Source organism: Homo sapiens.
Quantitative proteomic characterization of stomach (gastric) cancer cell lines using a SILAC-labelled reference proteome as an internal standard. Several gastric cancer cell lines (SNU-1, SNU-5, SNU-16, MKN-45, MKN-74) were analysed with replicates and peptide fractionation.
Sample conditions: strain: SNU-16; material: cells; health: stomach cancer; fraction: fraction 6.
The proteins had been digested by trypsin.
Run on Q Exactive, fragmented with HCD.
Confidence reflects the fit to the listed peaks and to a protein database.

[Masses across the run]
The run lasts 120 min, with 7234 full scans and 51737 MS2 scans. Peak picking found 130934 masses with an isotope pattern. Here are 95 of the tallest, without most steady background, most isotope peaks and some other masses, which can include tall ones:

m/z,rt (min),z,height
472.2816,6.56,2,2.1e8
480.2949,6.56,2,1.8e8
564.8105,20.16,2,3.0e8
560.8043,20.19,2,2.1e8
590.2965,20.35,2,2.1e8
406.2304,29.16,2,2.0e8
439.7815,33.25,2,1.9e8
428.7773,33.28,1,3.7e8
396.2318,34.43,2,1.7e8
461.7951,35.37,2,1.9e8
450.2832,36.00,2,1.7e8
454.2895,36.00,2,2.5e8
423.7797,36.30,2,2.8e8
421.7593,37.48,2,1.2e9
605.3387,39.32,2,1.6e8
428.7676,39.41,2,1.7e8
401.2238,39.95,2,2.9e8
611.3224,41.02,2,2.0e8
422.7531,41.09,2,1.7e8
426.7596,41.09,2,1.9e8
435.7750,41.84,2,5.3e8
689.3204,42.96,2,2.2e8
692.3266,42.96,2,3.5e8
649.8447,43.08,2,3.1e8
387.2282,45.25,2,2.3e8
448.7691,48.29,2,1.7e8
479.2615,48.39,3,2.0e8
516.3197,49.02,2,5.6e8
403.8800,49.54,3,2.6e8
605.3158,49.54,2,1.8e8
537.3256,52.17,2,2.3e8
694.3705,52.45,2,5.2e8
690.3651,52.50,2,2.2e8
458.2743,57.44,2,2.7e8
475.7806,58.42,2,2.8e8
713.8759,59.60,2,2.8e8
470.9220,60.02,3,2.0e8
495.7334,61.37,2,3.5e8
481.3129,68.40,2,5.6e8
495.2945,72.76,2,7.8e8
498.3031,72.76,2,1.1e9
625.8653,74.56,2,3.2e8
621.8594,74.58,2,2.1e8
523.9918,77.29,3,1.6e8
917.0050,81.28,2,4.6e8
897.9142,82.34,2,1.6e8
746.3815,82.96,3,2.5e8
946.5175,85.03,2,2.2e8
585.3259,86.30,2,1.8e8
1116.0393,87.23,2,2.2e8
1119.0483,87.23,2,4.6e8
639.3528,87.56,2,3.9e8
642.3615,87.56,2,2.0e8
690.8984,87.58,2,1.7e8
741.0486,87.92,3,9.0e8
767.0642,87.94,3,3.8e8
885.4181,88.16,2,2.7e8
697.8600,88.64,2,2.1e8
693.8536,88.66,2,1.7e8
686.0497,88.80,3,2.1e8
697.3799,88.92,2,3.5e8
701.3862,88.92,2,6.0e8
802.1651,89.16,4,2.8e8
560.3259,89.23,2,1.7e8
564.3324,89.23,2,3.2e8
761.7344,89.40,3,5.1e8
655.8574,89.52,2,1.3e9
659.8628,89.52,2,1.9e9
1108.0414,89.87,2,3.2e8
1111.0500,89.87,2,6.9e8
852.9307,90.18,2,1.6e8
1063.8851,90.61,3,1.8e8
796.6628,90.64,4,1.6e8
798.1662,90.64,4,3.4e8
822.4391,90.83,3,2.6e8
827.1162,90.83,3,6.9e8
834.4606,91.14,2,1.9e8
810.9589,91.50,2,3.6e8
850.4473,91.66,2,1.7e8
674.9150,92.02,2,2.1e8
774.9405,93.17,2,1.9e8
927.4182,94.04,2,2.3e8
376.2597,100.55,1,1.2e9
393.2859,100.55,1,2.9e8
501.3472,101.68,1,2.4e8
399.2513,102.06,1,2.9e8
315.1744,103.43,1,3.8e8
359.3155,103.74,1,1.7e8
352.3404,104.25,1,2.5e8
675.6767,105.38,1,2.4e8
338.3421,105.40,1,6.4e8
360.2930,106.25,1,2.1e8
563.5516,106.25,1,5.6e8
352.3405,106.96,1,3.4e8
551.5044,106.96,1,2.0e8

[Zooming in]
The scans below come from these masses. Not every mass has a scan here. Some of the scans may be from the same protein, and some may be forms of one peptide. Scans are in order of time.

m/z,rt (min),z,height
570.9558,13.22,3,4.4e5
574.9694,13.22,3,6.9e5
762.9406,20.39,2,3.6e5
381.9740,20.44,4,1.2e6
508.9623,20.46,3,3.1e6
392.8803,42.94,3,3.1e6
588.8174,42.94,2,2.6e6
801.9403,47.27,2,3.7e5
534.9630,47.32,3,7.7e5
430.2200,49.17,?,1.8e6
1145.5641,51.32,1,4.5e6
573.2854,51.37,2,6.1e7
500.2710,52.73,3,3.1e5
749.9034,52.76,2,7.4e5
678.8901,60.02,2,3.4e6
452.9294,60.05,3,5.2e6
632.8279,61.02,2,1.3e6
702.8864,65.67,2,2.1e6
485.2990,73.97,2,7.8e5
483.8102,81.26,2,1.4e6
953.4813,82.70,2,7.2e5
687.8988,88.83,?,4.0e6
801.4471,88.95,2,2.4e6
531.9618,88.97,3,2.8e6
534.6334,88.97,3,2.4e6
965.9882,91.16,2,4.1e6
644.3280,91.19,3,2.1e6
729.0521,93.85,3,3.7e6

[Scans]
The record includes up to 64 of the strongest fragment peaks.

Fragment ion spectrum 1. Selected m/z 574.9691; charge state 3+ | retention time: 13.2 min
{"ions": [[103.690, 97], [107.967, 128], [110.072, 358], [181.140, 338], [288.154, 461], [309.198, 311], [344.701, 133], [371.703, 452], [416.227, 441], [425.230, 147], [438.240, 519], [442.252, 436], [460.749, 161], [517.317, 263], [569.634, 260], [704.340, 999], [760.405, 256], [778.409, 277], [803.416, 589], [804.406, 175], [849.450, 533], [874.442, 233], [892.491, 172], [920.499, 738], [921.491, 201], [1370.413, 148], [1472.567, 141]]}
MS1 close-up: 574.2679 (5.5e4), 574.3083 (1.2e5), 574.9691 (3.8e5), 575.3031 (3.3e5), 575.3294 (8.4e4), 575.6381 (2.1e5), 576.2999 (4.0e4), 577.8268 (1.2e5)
Top hit: R[+6.0201]PASVSSSAAVEHEQR[+6.0201]
How sure: 99%
Identified fragments: [(110.072, "immonium H"), (181.140, "y1"), (288.154, "y4++"), (309.198, "y2"), (416.227, "b9-H2O++"), (425.230, "b9++"), (438.240, "y3"), (460.749, "b10++"), (517.317, "b5"), (704.340, "y5"), (760.405, "b8-H2O"), (778.409, "b8"), (803.416, "y6"), (849.450, "b9"), (874.442, "y7"), (892.491, "a10"), (920.499, "b10")]

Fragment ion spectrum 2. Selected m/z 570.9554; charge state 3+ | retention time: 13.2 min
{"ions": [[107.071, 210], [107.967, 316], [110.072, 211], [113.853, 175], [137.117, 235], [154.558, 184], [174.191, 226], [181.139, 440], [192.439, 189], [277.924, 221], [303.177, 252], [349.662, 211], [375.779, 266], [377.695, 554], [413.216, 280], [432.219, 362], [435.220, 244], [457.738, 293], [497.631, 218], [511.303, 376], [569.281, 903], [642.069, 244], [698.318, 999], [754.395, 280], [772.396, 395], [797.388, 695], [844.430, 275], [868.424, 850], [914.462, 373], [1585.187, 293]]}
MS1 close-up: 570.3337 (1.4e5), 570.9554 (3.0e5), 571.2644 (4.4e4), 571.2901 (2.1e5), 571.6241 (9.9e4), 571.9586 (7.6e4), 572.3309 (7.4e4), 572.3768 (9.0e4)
Top hit: RPASVSSSAAVEHEQR
How sure: 99%
Identified fragments: [(110.072, "immonium H"), (303.177, "y2"), (349.662, "y5++"), (377.695, "b8-H2O++"), (413.216, "b9-H2O++"), (432.219, "y3"), (457.738, "b10++"), (511.303, "b5"), (569.281, "y4"), (698.318, "y5"), (754.395, "b8-H2O"), (772.396, "b8"), (797.388, "y6"), (868.424, "y7"), (914.462, "b10")]

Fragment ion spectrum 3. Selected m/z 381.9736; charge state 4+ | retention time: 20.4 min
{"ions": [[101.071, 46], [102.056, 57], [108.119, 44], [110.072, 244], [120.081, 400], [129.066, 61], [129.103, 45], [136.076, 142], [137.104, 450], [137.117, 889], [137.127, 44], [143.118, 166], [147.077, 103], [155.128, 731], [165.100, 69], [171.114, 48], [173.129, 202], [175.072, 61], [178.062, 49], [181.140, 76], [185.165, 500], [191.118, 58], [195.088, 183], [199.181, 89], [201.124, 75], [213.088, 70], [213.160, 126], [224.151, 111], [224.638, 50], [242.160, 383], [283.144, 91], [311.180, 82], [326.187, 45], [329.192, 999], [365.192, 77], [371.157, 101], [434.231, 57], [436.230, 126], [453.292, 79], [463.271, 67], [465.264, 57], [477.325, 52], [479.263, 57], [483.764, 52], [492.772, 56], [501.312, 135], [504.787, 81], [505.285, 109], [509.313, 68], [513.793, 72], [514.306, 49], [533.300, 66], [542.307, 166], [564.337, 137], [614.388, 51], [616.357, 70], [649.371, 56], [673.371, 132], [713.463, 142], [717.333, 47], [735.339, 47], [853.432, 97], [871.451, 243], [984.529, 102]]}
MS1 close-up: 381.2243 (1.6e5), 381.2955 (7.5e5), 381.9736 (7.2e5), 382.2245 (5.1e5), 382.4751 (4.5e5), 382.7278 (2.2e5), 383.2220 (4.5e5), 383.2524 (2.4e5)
Top hit: VLK[+8.0142]QVHPDTGISSK[+8.0142]
How sure: 99%
Identified fragments: [(101.071, "immonium Q"), (110.072, "immonium H"), (137.117, "y1-H2O"), (143.118, "int(GI-CO)"), (147.077, "int(SS-CO)"), (155.128, "y1"), (165.100, "y3++"), (171.114, "int(GI)"), (173.129, "int(IS-CO)"), (175.072, "int(SS)"), (185.165, "a2"), (201.124, "int(IS)"), (213.088, "int(PD)"), (213.160, "b2"), (224.151, "y2-H2O"), (242.160, "y2"), (311.180, "y3-H2O"), (329.192, "y3"), (365.192, "int(QVH)"), (371.157, "int(PDTG)"), (463.271, "b8++"), (477.325, "b4"), (504.787, "b9-H2O++"), (505.285, "b9-NH3++"), (513.793, "b9++"), (533.300, "b10-H2O++"), (542.307, "b10++"), (713.463, "b6")]

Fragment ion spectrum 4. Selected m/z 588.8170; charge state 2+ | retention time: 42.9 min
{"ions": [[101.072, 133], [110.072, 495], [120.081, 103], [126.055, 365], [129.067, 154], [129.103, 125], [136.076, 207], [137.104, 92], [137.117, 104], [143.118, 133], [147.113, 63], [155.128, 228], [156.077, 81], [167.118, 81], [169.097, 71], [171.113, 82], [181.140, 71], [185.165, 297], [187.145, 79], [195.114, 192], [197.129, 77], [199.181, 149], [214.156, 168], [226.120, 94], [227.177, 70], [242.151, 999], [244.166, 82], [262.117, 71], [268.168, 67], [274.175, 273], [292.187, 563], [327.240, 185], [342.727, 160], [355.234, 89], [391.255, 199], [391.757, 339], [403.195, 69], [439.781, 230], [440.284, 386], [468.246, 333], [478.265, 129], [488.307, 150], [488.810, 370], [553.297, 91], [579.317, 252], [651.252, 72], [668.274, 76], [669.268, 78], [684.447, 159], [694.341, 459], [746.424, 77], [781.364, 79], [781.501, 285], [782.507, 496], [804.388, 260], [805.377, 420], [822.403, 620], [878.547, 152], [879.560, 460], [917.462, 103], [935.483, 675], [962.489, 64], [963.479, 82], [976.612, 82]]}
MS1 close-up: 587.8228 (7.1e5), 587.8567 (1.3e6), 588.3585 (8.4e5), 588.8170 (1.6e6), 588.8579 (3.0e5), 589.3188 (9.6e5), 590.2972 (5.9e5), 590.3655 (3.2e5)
Top hit: AGIIQDTWHK[+8.0142]
How sure: 99%
Identified fragments: [(101.072, "a2"), (110.072, "immonium H"), (129.067, "b2"), (137.117, "y1-H2O"), (143.118, "int(GI-CO)"), (155.128, "y1"), (171.113, "int(GI)"), (199.181, "int(II-CO)"), (214.156, "a3"), (227.177, "int(II)"), (242.151, "b3"), (274.175, "y2-H2O"), (292.187, "y2"), (327.240, "a4"), (355.234, "b4"), (403.195, "y6-NH3++"), (468.246, "y7++"), (478.265, "y3"), (553.297, "y9++"), (579.317, "y4"), (694.341, "y5"), (804.388, "y6-H2O"), (805.377, "y6-NH3"), (822.403, "y6"), (935.483, "y7")]

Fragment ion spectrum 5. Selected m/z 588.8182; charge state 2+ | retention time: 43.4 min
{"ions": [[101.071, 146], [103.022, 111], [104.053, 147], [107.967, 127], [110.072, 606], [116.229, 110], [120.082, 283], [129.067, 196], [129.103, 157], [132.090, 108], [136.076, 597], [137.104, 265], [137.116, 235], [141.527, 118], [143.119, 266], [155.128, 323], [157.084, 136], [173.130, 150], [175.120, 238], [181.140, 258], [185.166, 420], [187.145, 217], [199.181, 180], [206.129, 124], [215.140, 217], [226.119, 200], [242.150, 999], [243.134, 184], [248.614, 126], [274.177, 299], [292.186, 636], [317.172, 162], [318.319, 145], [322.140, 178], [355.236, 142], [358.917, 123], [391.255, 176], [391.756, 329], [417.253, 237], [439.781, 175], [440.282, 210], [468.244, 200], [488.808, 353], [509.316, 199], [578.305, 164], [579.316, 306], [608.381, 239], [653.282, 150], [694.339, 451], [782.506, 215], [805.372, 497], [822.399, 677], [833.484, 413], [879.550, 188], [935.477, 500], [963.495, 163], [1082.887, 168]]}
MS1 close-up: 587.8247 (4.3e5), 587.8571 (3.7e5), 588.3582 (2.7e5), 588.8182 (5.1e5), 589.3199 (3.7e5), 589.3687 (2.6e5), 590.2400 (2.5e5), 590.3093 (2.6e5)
The same precursor as scan 4. Recurring here: scan 4's b4, y1, y2, y4, y5, y6, y7 and y7++.
Top hit: AGIIQDTWHK[+8.0142]
How sure: 99%
Identified fragments: [(101.071, "a2"), (110.072, "immonium H"), (129.067, "b2"), (137.116, "y1-H2O"), (155.128, "y1"), (242.150, "b3"), (274.177, "y2-H2O"), (292.186, "y2"), (355.236, "b4"), (468.244, "y7++"), (579.316, "y4"), (694.339, "y5"), (805.372, "y6-NH3"), (822.399, "y6"), (935.477, "y7")]

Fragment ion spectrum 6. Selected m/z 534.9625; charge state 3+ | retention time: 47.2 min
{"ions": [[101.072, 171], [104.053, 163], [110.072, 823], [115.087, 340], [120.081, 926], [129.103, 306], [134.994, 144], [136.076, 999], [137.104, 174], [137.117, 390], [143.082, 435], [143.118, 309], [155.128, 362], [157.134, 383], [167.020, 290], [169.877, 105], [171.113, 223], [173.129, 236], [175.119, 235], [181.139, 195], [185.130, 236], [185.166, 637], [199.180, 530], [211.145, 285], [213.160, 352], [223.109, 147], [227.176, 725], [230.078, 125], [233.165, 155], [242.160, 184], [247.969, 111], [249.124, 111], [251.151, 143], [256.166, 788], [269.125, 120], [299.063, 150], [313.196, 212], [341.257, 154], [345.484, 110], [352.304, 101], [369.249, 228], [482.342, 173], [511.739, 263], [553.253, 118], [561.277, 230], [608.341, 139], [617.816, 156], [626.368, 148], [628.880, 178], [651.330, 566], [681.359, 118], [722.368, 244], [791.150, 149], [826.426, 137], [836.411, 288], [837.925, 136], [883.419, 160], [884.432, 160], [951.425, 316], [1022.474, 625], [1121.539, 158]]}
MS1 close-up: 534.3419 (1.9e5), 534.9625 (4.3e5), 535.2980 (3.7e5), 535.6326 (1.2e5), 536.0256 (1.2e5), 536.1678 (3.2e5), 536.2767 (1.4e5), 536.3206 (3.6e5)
Top hit: AALILVADNAGGSHASK[+8.0142]
How sure: 99%
Identified fragments: [(110.072, "immonium H"), (115.087, "a2"), (137.117, "y1-H2O"), (143.082, "b2"), (155.128, "y1"), (242.160, "y2"), (256.166, "b3"), (313.196, "y3"), (341.257, "a4"), (369.249, "b4"), (482.342, "b5"), (511.739, "y11++"), (561.277, "y12++"), (617.816, "y13++"), (651.330, "y7"), (681.359, "b15++"), (722.368, "y8"), (836.411, "y9"), (951.425, "y10"), (1022.474, "y11"), (1121.539, "y12")]

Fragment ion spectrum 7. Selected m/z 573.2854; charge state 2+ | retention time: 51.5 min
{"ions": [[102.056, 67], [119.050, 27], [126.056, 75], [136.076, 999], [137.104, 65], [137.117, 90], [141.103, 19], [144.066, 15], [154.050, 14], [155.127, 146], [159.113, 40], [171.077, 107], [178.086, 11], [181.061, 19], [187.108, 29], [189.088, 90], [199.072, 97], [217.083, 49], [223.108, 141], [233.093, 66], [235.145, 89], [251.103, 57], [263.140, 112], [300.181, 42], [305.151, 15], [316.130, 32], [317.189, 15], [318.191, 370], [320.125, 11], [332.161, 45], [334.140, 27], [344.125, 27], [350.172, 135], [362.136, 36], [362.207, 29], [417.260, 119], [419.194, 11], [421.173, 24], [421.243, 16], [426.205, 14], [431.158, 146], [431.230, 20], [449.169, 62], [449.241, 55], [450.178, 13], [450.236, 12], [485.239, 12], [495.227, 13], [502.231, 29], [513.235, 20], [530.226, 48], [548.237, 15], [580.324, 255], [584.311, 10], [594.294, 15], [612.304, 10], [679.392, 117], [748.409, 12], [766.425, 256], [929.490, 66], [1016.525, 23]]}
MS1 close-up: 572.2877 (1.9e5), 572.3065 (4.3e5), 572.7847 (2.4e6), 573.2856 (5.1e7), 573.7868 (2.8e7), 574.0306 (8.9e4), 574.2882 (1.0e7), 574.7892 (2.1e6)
Top hit: ESYSVYVYK[+8.0142]
How sure: 99%
Identified fragments: [(102.056, "a1"), (136.076, "immonium Y"), (137.117, "y1-H2O"), (155.127, "y1"), (159.113, "int(SV-CO)"), (187.108, "int(SV)"), (189.088, "a2"), (199.072, "b2-H2O"), (217.083, "b2"), (223.108, "int(SY-CO)"), (233.093, "int(SY-H2O)"), (235.145, "int(VY-CO)"), (251.103, "int(SY)"), (263.140, "int(VY)"), (300.181, "y2-H2O"), (318.191, "y2"), (332.161, "int(YSV-H2O)"), (350.172, "int(YSV)"), (362.136, "b3-H2O"), (362.207, "int(VYV)"), (417.260, "y3"), (426.205, "int(YVY)"), (449.169, "b4-H2O"), (449.241, "int(SVYV)"), (513.235, "int(YSVY)"), (548.237, "b5-H2O"), (580.324, "y4"), (679.392, "y5"), (748.409, "y6-H2O"), (766.425, "y6"), (929.490, "y7"), (1016.525, "y8")]

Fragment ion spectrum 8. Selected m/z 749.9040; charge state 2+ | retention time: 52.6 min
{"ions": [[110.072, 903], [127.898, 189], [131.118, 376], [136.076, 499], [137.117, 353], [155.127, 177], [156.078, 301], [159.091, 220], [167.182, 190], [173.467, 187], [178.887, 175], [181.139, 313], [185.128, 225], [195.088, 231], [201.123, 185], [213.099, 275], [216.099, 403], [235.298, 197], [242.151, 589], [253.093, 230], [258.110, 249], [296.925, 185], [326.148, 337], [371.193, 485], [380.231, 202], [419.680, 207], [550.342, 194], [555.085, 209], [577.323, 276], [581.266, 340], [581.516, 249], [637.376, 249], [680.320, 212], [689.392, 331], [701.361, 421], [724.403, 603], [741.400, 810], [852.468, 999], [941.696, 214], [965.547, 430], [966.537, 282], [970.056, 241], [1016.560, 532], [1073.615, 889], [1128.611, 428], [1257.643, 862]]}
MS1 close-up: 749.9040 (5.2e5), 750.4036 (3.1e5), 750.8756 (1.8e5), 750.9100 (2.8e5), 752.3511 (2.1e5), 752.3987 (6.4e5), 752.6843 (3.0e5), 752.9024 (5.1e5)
Top hit: IQEYLQSSGLAQR[+6.0201]
How sure: 99%
Identified fragments: [(136.076, "immonium Y"), (181.139, "y1"), (185.128, "int(LA)"), (216.099, "int(QS)"), (242.151, "b2"), (258.110, "int(QE)"), (371.193, "b3"), (380.231, "y3"), (550.342, "y5"), (637.376, "y6"), (724.403, "y7"), (741.400, "parent-NH3++"), (852.468, "y8"), (965.547, "y9"), (1128.611, "y10"), (1257.643, "y11")]

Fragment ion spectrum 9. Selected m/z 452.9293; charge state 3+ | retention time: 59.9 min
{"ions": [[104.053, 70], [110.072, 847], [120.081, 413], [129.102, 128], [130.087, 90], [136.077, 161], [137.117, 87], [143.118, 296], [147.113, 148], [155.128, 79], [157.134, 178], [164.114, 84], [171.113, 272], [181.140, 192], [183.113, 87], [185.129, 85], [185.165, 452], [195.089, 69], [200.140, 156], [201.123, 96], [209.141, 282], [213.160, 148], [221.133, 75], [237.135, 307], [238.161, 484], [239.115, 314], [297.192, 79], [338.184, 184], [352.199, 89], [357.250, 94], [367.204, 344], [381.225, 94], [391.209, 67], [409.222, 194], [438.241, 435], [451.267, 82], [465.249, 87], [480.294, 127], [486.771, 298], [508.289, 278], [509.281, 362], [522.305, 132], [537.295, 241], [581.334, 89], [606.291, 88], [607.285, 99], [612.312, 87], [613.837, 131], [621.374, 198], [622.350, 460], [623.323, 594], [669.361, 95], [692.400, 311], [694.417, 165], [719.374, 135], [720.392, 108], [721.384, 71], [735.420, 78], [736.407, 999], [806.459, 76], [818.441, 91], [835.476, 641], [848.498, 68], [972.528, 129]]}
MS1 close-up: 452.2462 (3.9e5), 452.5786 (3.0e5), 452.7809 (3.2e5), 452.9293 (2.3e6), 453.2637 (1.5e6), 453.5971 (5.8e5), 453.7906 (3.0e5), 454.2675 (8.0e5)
Top hit: LGITHVLNAAEGR[+6.0201]
How sure: 99%
Identified fragments: [(110.072, "immonium H"), (143.118, "a2"), (164.114, "y1-NH3"), (171.113, "b2"), (181.140, "y1"), (185.165, "int(VL-CO)"), (209.141, "int(HV-CO)"), (213.160, "int(VL)"), (221.133, "y2-NH3"), (237.135, "int(HV)"), (238.161, "y2"), (239.115, "int(TH)"), (338.184, "int(THV)"), (352.199, "int(ITH)"), (367.204, "y3"), (409.222, "int(GITH)"), (438.241, "y4"), (451.267, "b9-H2O++"), (486.771, "y9++"), (509.281, "y5"), (522.305, "b5"), (537.295, "y10++"), (606.291, "y6-NH3"), (613.837, "y12-NH3++"), (621.374, "b6"), (622.350, "y12++"), (623.323, "y6"), (719.374, "y7-NH3"), (736.407, "y7"), (835.476, "y8"), (848.498, "b8"), (972.528, "y9")]

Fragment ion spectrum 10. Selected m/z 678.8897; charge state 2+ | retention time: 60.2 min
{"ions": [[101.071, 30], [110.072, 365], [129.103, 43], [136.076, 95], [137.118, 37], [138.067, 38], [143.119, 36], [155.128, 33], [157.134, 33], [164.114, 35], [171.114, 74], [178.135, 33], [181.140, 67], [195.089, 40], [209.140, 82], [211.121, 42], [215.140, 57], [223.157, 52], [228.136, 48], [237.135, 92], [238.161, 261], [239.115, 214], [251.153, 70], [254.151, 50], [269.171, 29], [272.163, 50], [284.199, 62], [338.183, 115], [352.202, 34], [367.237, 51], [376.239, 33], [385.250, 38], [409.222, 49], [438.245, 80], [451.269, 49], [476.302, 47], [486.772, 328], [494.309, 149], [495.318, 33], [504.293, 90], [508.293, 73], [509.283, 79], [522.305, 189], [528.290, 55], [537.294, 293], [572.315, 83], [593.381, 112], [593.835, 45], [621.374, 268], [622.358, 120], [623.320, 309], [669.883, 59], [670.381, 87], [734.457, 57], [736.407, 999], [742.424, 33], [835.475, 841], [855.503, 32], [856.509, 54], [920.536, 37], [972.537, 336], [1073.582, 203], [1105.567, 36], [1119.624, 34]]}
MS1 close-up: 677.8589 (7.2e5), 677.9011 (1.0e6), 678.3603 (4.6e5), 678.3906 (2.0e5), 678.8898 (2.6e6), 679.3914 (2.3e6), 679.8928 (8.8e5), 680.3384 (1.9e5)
The same neutral mass as scan 9, at another charge and at about the same time. Shared peaks include scan 9's y5, y6, y7, y8, y9, y9++, y10++ and y12++.
Top hit: LGITHVLNAAEGR[+6.0201]
How sure: 99%
Identified fragments: [(110.072, "immonium H"), (143.119, "a2"), (164.114, "y1-NH3"), (171.114, "b2"), (181.140, "y1"), (209.140, "int(HV-CO)"), (211.121, "int(TH-CO)"), (215.140, "int(IT)"), (228.136, "int(LN)"), (237.135, "int(HV)"), (238.161, "y2"), (239.115, "int(TH)"), (254.151, "int(GIT-H2O)"), (272.163, "int(GIT)"), (284.199, "b3"), (338.183, "int(THV)"), (352.202, "int(ITH)"), (367.237, "b4-H2O"), (385.250, "b4"), (409.222, "int(GITH)"), (438.245, "y4"), (451.269, "b9-H2O++"), (486.772, "y9++"), (494.309, "a5"), (504.293, "b5-H2O"), (509.283, "y5"), (522.305, "b5"), (528.290, "y10-H2O++"), (537.294, "y10++"), (593.381, "a6"), (593.835, "y11++"), (621.374, "b6"), (622.358, "y12++"), (623.320, "y6"), (669.883, "parent-H2O++"), (670.381, "parent-NH3++"), (734.457, "b7"), (736.407, "y7"), (835.475, "y8"), (972.537, "y9"), (1073.582, "y10"), (1119.624, "b11")]

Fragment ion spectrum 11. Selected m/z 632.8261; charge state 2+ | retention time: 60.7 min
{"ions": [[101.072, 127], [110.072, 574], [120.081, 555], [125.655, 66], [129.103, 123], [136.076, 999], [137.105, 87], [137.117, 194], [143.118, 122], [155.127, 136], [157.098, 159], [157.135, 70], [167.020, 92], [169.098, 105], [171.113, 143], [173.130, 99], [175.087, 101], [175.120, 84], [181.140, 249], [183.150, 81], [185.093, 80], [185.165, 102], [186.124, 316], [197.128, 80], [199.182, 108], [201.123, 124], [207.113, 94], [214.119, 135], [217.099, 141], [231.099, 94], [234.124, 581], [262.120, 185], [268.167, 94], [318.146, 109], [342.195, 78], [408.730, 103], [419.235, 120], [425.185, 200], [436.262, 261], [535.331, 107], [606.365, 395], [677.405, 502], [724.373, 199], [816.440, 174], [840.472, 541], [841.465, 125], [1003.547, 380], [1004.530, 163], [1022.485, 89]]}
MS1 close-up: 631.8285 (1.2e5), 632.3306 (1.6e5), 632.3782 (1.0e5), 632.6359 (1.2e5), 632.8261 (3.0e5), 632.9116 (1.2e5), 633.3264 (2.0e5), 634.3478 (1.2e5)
Top hit: NFYYAAVPSAR[+6.0201]
How sure: 99%
Identified fragments: [(120.081, "immonium F"), (136.076, "immonium Y"), (143.118, "int(AV-CO)"), (157.098, "int(PS-CO)"), (171.113, "int(AV)"), (181.140, "y1"), (185.093, "int(PS)"), (197.128, "int(VP)"), (234.124, "a2"), (262.120, "b2"), (268.167, "y5++"), (419.235, "y4-NH3"), (425.185, "b3"), (436.262, "y4"), (535.331, "y5"), (606.365, "y6"), (677.405, "y7"), (840.472, "y8"), (1003.547, "y9")]

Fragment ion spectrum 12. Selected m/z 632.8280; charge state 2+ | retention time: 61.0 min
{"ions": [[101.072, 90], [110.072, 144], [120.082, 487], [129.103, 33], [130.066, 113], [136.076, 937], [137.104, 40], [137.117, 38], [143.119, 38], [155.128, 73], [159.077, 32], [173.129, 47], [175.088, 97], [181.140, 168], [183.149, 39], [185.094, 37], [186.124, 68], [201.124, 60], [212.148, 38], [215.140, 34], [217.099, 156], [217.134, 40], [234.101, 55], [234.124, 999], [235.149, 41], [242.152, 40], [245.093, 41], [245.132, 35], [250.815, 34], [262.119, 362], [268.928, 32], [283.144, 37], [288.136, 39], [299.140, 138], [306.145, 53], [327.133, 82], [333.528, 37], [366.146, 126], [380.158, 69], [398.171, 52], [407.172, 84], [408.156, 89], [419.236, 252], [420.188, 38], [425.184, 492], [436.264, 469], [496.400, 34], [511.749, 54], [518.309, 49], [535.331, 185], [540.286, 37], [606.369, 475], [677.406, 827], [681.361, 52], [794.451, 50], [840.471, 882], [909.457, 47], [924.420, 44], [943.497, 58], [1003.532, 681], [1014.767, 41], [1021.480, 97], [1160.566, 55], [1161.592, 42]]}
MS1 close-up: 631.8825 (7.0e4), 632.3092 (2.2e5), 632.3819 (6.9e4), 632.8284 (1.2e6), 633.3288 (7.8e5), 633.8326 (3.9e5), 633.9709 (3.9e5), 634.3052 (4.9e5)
Same precursor as scan 11 and at about the same time. Shared peaks include scan 11's b3, y1, y4, y5, y6, y7, y8 and y9.
Top hit: NFYYAAVPSAR[+6.0201]
How sure: 99%
Identified fragments: [(120.082, "immonium F"), (136.076, "immonium Y"), (159.077, "int(SA)"), (181.140, "y1"), (185.094, "int(PS)"), (234.124, "a2"), (235.149, "y2-NH3"), (242.152, "int(AAV)"), (245.093, "b2-NH3"), (262.119, "b2"), (299.140, "int(YY-CO)"), (306.145, "int(YAA)"), (327.133, "int(YY)"), (398.171, "int(YYA)"), (407.172, "b3-H2O"), (408.156, "b3-NH3"), (419.236, "y4-NH3"), (425.184, "b3"), (436.264, "y4"), (518.309, "y5-NH3"), (535.331, "y5"), (606.369, "y6"), (677.406, "y7"), (840.471, "y8"), (1003.532, "y9")]

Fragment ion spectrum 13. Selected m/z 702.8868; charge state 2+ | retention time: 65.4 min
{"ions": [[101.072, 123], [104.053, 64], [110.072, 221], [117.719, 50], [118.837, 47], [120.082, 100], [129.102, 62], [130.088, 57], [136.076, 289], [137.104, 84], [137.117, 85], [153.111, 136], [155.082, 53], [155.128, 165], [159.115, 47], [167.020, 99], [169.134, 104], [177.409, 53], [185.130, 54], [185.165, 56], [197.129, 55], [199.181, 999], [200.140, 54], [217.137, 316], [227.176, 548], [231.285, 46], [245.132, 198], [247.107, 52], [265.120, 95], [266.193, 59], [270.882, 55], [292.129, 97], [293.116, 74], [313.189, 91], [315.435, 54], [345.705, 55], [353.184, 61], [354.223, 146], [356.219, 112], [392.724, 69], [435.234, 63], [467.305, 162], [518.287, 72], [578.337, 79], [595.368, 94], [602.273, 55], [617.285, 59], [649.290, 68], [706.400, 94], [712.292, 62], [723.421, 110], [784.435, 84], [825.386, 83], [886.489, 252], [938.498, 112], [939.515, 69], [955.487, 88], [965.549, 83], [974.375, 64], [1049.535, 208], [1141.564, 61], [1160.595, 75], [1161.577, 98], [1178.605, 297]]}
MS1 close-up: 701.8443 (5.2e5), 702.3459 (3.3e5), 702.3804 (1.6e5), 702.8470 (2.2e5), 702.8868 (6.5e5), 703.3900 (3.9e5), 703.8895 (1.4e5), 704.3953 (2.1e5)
Top hit: LIEYYQQLAQK[+8.0142]
How sure: 99%
Identified fragments: [(101.072, "immonium Q"), (136.076, "immonium Y"), (137.117, "y1-H2O"), (155.128, "y1"), (185.130, "int(LA)"), (199.181, "a2"), (227.176, "b2"), (265.120, "int(EY-CO)"), (292.129, "int(YQ)"), (293.116, "int(EY)"), (313.189, "int(QLA)"), (354.223, "y3"), (356.219, "b3"), (435.234, "y7-NH3++"), (467.305, "y4"), (578.337, "y5-NH3"), (595.368, "y5"), (706.400, "y6-NH3"), (723.421, "y6"), (886.489, "y7"), (1160.595, "y9-H2O"), (1161.577, "y9-NH3"), (1178.605, "y9")]

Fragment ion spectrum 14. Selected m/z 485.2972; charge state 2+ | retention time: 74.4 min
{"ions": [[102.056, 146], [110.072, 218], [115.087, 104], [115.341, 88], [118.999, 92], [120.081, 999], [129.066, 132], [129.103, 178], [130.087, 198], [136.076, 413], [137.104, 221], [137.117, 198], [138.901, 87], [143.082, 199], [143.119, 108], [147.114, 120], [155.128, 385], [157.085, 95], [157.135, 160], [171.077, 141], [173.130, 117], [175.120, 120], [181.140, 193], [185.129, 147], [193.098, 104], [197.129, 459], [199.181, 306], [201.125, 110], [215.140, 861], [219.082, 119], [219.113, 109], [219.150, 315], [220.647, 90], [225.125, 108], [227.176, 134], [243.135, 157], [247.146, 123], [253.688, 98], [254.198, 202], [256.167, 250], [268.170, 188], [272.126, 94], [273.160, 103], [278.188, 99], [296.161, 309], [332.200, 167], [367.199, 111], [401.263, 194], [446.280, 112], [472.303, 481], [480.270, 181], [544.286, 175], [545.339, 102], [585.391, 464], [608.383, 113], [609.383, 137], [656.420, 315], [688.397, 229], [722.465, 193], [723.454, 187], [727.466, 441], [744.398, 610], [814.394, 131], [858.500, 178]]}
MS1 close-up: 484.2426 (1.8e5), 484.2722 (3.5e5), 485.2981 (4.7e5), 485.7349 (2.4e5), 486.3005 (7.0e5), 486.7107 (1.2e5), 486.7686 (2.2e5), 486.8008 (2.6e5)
Top hit: ELAAIAFVK[+8.0142]
How sure: 99%
Identified fragments: [(102.056, "a1"), (120.081, "immonium F"), (137.117, "y1-H2O"), (155.128, "y1"), (215.140, "a2"), (225.125, "b2-H2O"), (243.135, "b2"), (254.198, "y2"), (256.167, "int(LAA)"), (296.161, "b3-H2O"), (332.200, "int(IAF)"), (367.199, "b4-H2O"), (401.263, "y3"), (472.303, "y4"), (585.391, "y5"), (656.420, "y6"), (727.466, "y7")]

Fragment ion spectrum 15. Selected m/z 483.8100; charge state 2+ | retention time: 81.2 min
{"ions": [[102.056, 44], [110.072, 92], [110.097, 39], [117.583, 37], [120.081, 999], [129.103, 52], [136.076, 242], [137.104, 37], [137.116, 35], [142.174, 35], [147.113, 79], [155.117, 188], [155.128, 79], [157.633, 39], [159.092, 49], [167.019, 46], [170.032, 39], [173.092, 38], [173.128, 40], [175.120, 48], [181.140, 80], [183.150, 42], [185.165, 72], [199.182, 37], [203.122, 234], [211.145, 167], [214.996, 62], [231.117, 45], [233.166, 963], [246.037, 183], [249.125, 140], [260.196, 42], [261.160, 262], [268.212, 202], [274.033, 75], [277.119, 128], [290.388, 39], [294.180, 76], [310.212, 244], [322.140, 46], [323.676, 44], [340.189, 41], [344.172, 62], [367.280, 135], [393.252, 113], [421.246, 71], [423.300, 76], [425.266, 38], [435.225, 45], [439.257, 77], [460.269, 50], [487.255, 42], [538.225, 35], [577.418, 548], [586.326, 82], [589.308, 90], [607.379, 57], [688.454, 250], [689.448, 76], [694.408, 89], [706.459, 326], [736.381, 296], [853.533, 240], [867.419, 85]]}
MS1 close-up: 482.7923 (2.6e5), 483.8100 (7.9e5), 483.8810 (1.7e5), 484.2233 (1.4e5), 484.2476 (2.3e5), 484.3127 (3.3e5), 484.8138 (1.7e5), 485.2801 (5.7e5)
Top hit: LFEPLVIK[+8.0142]
How sure: 99%
Identified fragments: [(102.056, "immonium E"), (120.081, "immonium F"), (137.116, "y1-H2O"), (155.128, "y1"), (183.150, "int(PL-CO)"), (211.145, "int(PL)"), (233.166, "a2"), (249.125, "int(FE-CO)"), (261.160, "b2"), (268.212, "y2"), (277.119, "int(FE)"), (310.212, "int(PLV)"), (340.189, "int(EPL)"), (367.280, "y3"), (423.300, "int(PLVI)"), (439.257, "int(EPLV)"), (487.255, "b4"), (577.418, "y5"), (688.454, "y6-H2O"), (706.459, "y6"), (853.533, "y7")]

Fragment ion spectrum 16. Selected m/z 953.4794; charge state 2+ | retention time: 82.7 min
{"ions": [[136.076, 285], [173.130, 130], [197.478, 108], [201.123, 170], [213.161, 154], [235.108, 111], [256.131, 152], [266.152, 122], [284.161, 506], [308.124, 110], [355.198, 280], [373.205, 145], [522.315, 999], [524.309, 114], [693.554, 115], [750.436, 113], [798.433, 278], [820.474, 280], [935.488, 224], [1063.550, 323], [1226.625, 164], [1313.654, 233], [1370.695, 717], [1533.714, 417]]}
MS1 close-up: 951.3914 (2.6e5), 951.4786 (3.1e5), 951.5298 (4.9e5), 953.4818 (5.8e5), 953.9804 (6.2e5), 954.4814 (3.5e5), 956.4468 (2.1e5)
Top hit: VTTAYGSYQDANIPFPR[+6.0201]
How sure: 99%
Identified fragments: [(136.076, "immonium Y"), (173.130, "a2"), (201.123, "b2"), (235.108, "int(AY)"), (284.161, "b3-H2O"), (308.124, "int(YGS)"), (355.198, "b4-H2O"), (373.205, "b4"), (522.315, "y4"), (820.474, "y7"), (935.488, "y8"), (1063.550, "y9"), (1226.625, "y10"), (1313.654, "y11"), (1370.695, "y12"), (1533.714, "y13")]

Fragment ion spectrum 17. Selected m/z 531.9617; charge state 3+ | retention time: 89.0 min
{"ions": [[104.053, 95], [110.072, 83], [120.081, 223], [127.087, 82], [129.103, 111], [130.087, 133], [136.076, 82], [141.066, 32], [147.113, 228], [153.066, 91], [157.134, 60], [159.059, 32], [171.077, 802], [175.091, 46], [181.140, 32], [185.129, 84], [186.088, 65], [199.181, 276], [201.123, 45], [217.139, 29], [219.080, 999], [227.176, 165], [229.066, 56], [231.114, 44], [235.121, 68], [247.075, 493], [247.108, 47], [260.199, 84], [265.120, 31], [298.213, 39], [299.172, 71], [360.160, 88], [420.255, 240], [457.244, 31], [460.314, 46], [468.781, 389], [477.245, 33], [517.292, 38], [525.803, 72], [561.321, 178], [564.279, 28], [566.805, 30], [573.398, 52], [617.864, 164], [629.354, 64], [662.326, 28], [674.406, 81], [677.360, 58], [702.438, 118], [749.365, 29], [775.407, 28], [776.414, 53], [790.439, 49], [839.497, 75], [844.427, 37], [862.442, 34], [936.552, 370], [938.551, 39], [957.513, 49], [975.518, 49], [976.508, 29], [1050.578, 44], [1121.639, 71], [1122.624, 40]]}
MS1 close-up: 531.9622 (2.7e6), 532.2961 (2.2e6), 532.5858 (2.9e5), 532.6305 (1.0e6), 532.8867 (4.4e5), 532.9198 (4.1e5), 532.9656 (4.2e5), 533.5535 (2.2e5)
Top hit: DMLLANPHELSLLK
How sure: 99%
Identified fragments: [(104.053, "immonium M"), (110.072, "immonium H"), (129.103, "y1-H2O"), (130.087, "y1-NH3"), (147.113, "y1"), (157.134, "int(LA-CO)"), (185.129, "int(LA)"), (186.088, "int(AN)"), (199.181, "int(LL-CO)"), (201.123, "int(LS)"), (219.080, "a2"), (227.176, "int(LL)"), (229.066, "b2-H2O"), (235.121, "int(PH)"), (247.075, "b2"), (260.199, "y2"), (298.213, "int(LLA)"), (299.172, "int(LAN)"), (360.160, "b3"), (420.255, "y7++"), (460.314, "y4"), (468.781, "y8++"), (477.245, "int(PHEL)"), (517.292, "y9-NH3++"), (525.803, "y9++"), (561.321, "y10++"), (564.279, "int(PHELS)"), (573.398, "y5"), (617.864, "y11++"), (674.406, "y12++"), (677.360, "int(PHELSL)"), (702.438, "y6"), (839.497, "y7"), (936.552, "y8"), (1121.639, "y10")]

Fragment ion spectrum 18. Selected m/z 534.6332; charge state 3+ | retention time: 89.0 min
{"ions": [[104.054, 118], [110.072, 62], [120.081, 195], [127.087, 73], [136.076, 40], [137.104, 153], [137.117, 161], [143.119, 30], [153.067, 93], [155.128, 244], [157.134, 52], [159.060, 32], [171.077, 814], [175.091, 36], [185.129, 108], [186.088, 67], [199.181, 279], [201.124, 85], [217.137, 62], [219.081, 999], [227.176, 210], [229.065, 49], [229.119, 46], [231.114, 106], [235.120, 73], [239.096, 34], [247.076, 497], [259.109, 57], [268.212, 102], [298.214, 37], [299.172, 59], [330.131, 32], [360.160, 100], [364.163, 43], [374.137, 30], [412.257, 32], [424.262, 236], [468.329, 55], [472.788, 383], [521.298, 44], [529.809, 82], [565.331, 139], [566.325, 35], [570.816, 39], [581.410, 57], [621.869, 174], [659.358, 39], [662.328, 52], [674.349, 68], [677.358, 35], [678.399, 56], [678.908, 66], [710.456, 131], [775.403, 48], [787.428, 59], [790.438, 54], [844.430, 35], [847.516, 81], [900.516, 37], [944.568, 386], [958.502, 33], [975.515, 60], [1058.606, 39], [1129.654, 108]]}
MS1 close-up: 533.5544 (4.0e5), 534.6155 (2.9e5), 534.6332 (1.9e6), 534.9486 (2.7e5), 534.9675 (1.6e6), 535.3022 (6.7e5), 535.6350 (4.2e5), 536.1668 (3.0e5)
Against scan 17, this peptide measures about 8.01 Da heavier. Shared peaks include scan 17's b2 and b3. Shifted by that mass: scan 17's y1 to 155.128, y2 to 268.212, y4 to 468.329, y5 to 581.410, y6 to 710.456.
Top hit: DMLLANPHELSLLK[+8.0142]
How sure: 99%
Identified fragments: [(104.054, "immonium M"), (110.072, "immonium H"), (137.117, "y1-H2O"), (155.128, "y1"), (157.134, "int(LA-CO)"), (185.129, "int(LA)"), (186.088, "int(AN)"), (199.181, "int(LL-CO)"), (201.124, "int(LS)"), (219.081, "a2"), (227.176, "int(LL)"), (229.065, "b2-H2O"), (235.120, "int(PH)"), (247.076, "b2"), (268.212, "y2"), (298.214, "int(LLA)"), (299.172, "int(LAN)"), (360.160, "b3"), (364.163, "int(PHE)"), (412.257, "int(LLAN)"), (424.262, "y7++"), (468.329, "y4"), (472.788, "y8++"), (521.298, "y9-NH3++"), (529.809, "y9++"), (565.331, "y10++"), (581.410, "y5"), (621.869, "y11++"), (710.456, "y6"), (847.516, "y7"), (944.568, "y8"), (1058.606, "y9"), (1129.654, "y10")]

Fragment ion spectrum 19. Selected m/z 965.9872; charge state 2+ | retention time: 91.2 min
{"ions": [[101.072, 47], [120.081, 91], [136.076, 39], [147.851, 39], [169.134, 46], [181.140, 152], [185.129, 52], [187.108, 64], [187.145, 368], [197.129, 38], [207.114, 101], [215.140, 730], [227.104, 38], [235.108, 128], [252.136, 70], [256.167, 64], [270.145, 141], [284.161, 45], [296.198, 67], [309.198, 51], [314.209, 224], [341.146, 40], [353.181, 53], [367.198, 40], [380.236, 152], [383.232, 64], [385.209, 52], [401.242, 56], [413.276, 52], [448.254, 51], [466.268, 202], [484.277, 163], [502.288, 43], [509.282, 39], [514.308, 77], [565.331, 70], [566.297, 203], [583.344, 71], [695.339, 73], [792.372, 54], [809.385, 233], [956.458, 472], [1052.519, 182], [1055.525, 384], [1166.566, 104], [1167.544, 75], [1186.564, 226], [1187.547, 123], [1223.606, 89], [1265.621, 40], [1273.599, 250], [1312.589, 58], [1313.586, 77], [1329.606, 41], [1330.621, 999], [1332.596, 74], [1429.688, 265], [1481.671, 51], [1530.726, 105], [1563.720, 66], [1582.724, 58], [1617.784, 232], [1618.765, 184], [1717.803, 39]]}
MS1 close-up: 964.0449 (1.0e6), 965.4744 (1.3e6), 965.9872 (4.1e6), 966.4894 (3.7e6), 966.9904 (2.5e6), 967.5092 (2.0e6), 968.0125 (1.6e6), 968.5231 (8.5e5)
Top hit: TLVSTVGSMVFNEGEAQR[+6.0201]
How sure: 99%
Identified fragments: [(101.072, "immonium Q"), (120.081, "immonium F"), (181.140, "y1"), (187.108, "int(VS)"), (187.145, "a2"), (197.129, "b2-H2O"), (215.140, "b2"), (296.198, "b3-H2O"), (309.198, "y2"), (314.209, "b3"), (380.236, "y3"), (383.232, "b4-H2O"), (401.242, "b4"), (484.277, "b5-H2O"), (502.288, "b5"), (509.282, "y4"), (566.297, "y5"), (583.344, "b6-H2O"), (695.339, "y6"), (809.385, "y7"), (956.458, "y8"), (1055.525, "y9"), (1186.564, "y10"), (1273.599, "y11"), (1313.586, "y12-NH3"), (1330.621, "y12"), (1429.688, "y13"), (1530.726, "y14")]

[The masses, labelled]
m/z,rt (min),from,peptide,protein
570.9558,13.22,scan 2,RPASVSSSAAVEHEQR,IRF2BP2
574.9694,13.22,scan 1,R[+6.0201]PASVSSSAAVEHEQR[+6.0201],IRF2BP2
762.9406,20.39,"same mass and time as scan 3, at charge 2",VLK[+8.0142]QVHPDTGISSK[+8.0142],H2BC5 (or a close relative)
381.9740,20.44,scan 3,VLK[+8.0142]QVHPDTGISSK[+8.0142],H2BC5 (or a close relative)
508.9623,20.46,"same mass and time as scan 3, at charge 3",VLK[+8.0142]QVHPDTGISSK[+8.0142],H2BC5 (or a close relative)
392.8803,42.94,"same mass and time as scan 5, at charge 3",AGIIQDTWHK[+8.0142],RRBP1
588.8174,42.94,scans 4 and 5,AGIIQDTWHK[+8.0142],RRBP1
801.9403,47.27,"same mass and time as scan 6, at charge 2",AALILVADNAGGSHASK[+8.0142],IRF2BP2
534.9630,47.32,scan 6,AALILVADNAGGSHASK[+8.0142],IRF2BP2
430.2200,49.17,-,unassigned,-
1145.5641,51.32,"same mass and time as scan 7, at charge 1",ESYSVYVYK[+8.0142],H2BC5 (or a close relative)
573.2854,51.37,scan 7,ESYSVYVYK[+8.0142],H2BC5 (or a close relative)
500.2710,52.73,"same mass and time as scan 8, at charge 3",IQEYLQSSGLAQR[+6.0201],HTT
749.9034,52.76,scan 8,IQEYLQSSGLAQR[+6.0201],HTT
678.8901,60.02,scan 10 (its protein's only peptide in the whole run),LGITHVLNAAEGR[+6.0201],DUSP3 (rests on one peptide)
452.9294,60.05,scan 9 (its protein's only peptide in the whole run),LGITHVLNAAEGR[+6.0201],DUSP3 (rests on one peptide)
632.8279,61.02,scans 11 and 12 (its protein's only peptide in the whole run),NFYYAAVPSAR[+6.0201],GALNT2 (rests on one peptide)
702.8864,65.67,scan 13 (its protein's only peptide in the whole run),LIEYYQQLAQK[+8.0142],DCTN4 (rests on one peptide)
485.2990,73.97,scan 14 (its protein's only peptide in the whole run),ELAAIAFVK[+8.0142],FHIP2A (or a close relative) (rests on one peptide)
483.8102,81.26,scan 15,LFEPLVIK[+8.0142],HTT
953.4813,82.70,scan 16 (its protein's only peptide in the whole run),VTTAYGSYQDANIPFPR[+6.0201],WDR59 (rests on one peptide)
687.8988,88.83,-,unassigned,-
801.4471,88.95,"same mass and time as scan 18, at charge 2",DMLLANPHELSLLK[+8.0142],DDI2
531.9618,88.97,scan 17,DMLLANPHELSLLK,DDI2
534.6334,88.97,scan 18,DMLLANPHELSLLK[+8.0142],DDI2
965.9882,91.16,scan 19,TLVSTVGSMVFNEGEAQR[+6.0201],RRBP1
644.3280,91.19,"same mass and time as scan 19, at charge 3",TLVSTVGSMVFNEGEAQR[+6.0201],RRBP1
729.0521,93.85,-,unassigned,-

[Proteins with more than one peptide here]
- Scans 1, 2 and 6: 2 peptides of Interferon regulatory factor 2-binding protein 2 (IRF2BP2, Q7Z5L9). These scans cover residues 237-252 and 426-442 of its 587 residues.
- Scans 3 and 7: 2 peptides of Histone H2B type 1-D (H2BC5, P58876). These scans cover residues 36-58 of its 126 residues. Each could also come from a close relative.
- Scans 4, 5 and 19: 2 peptides of Ribosome-binding protein 1 (RRBP1, Q9P2E9). These scans cover residues 652-669 and 678-687 of its 1410 residues.
- Scans 8 and 15: 2 peptides of Huntingtin (HTT, P42858). These scans cover residues 1424-1431 and 2039-2051 of its 3142 residues.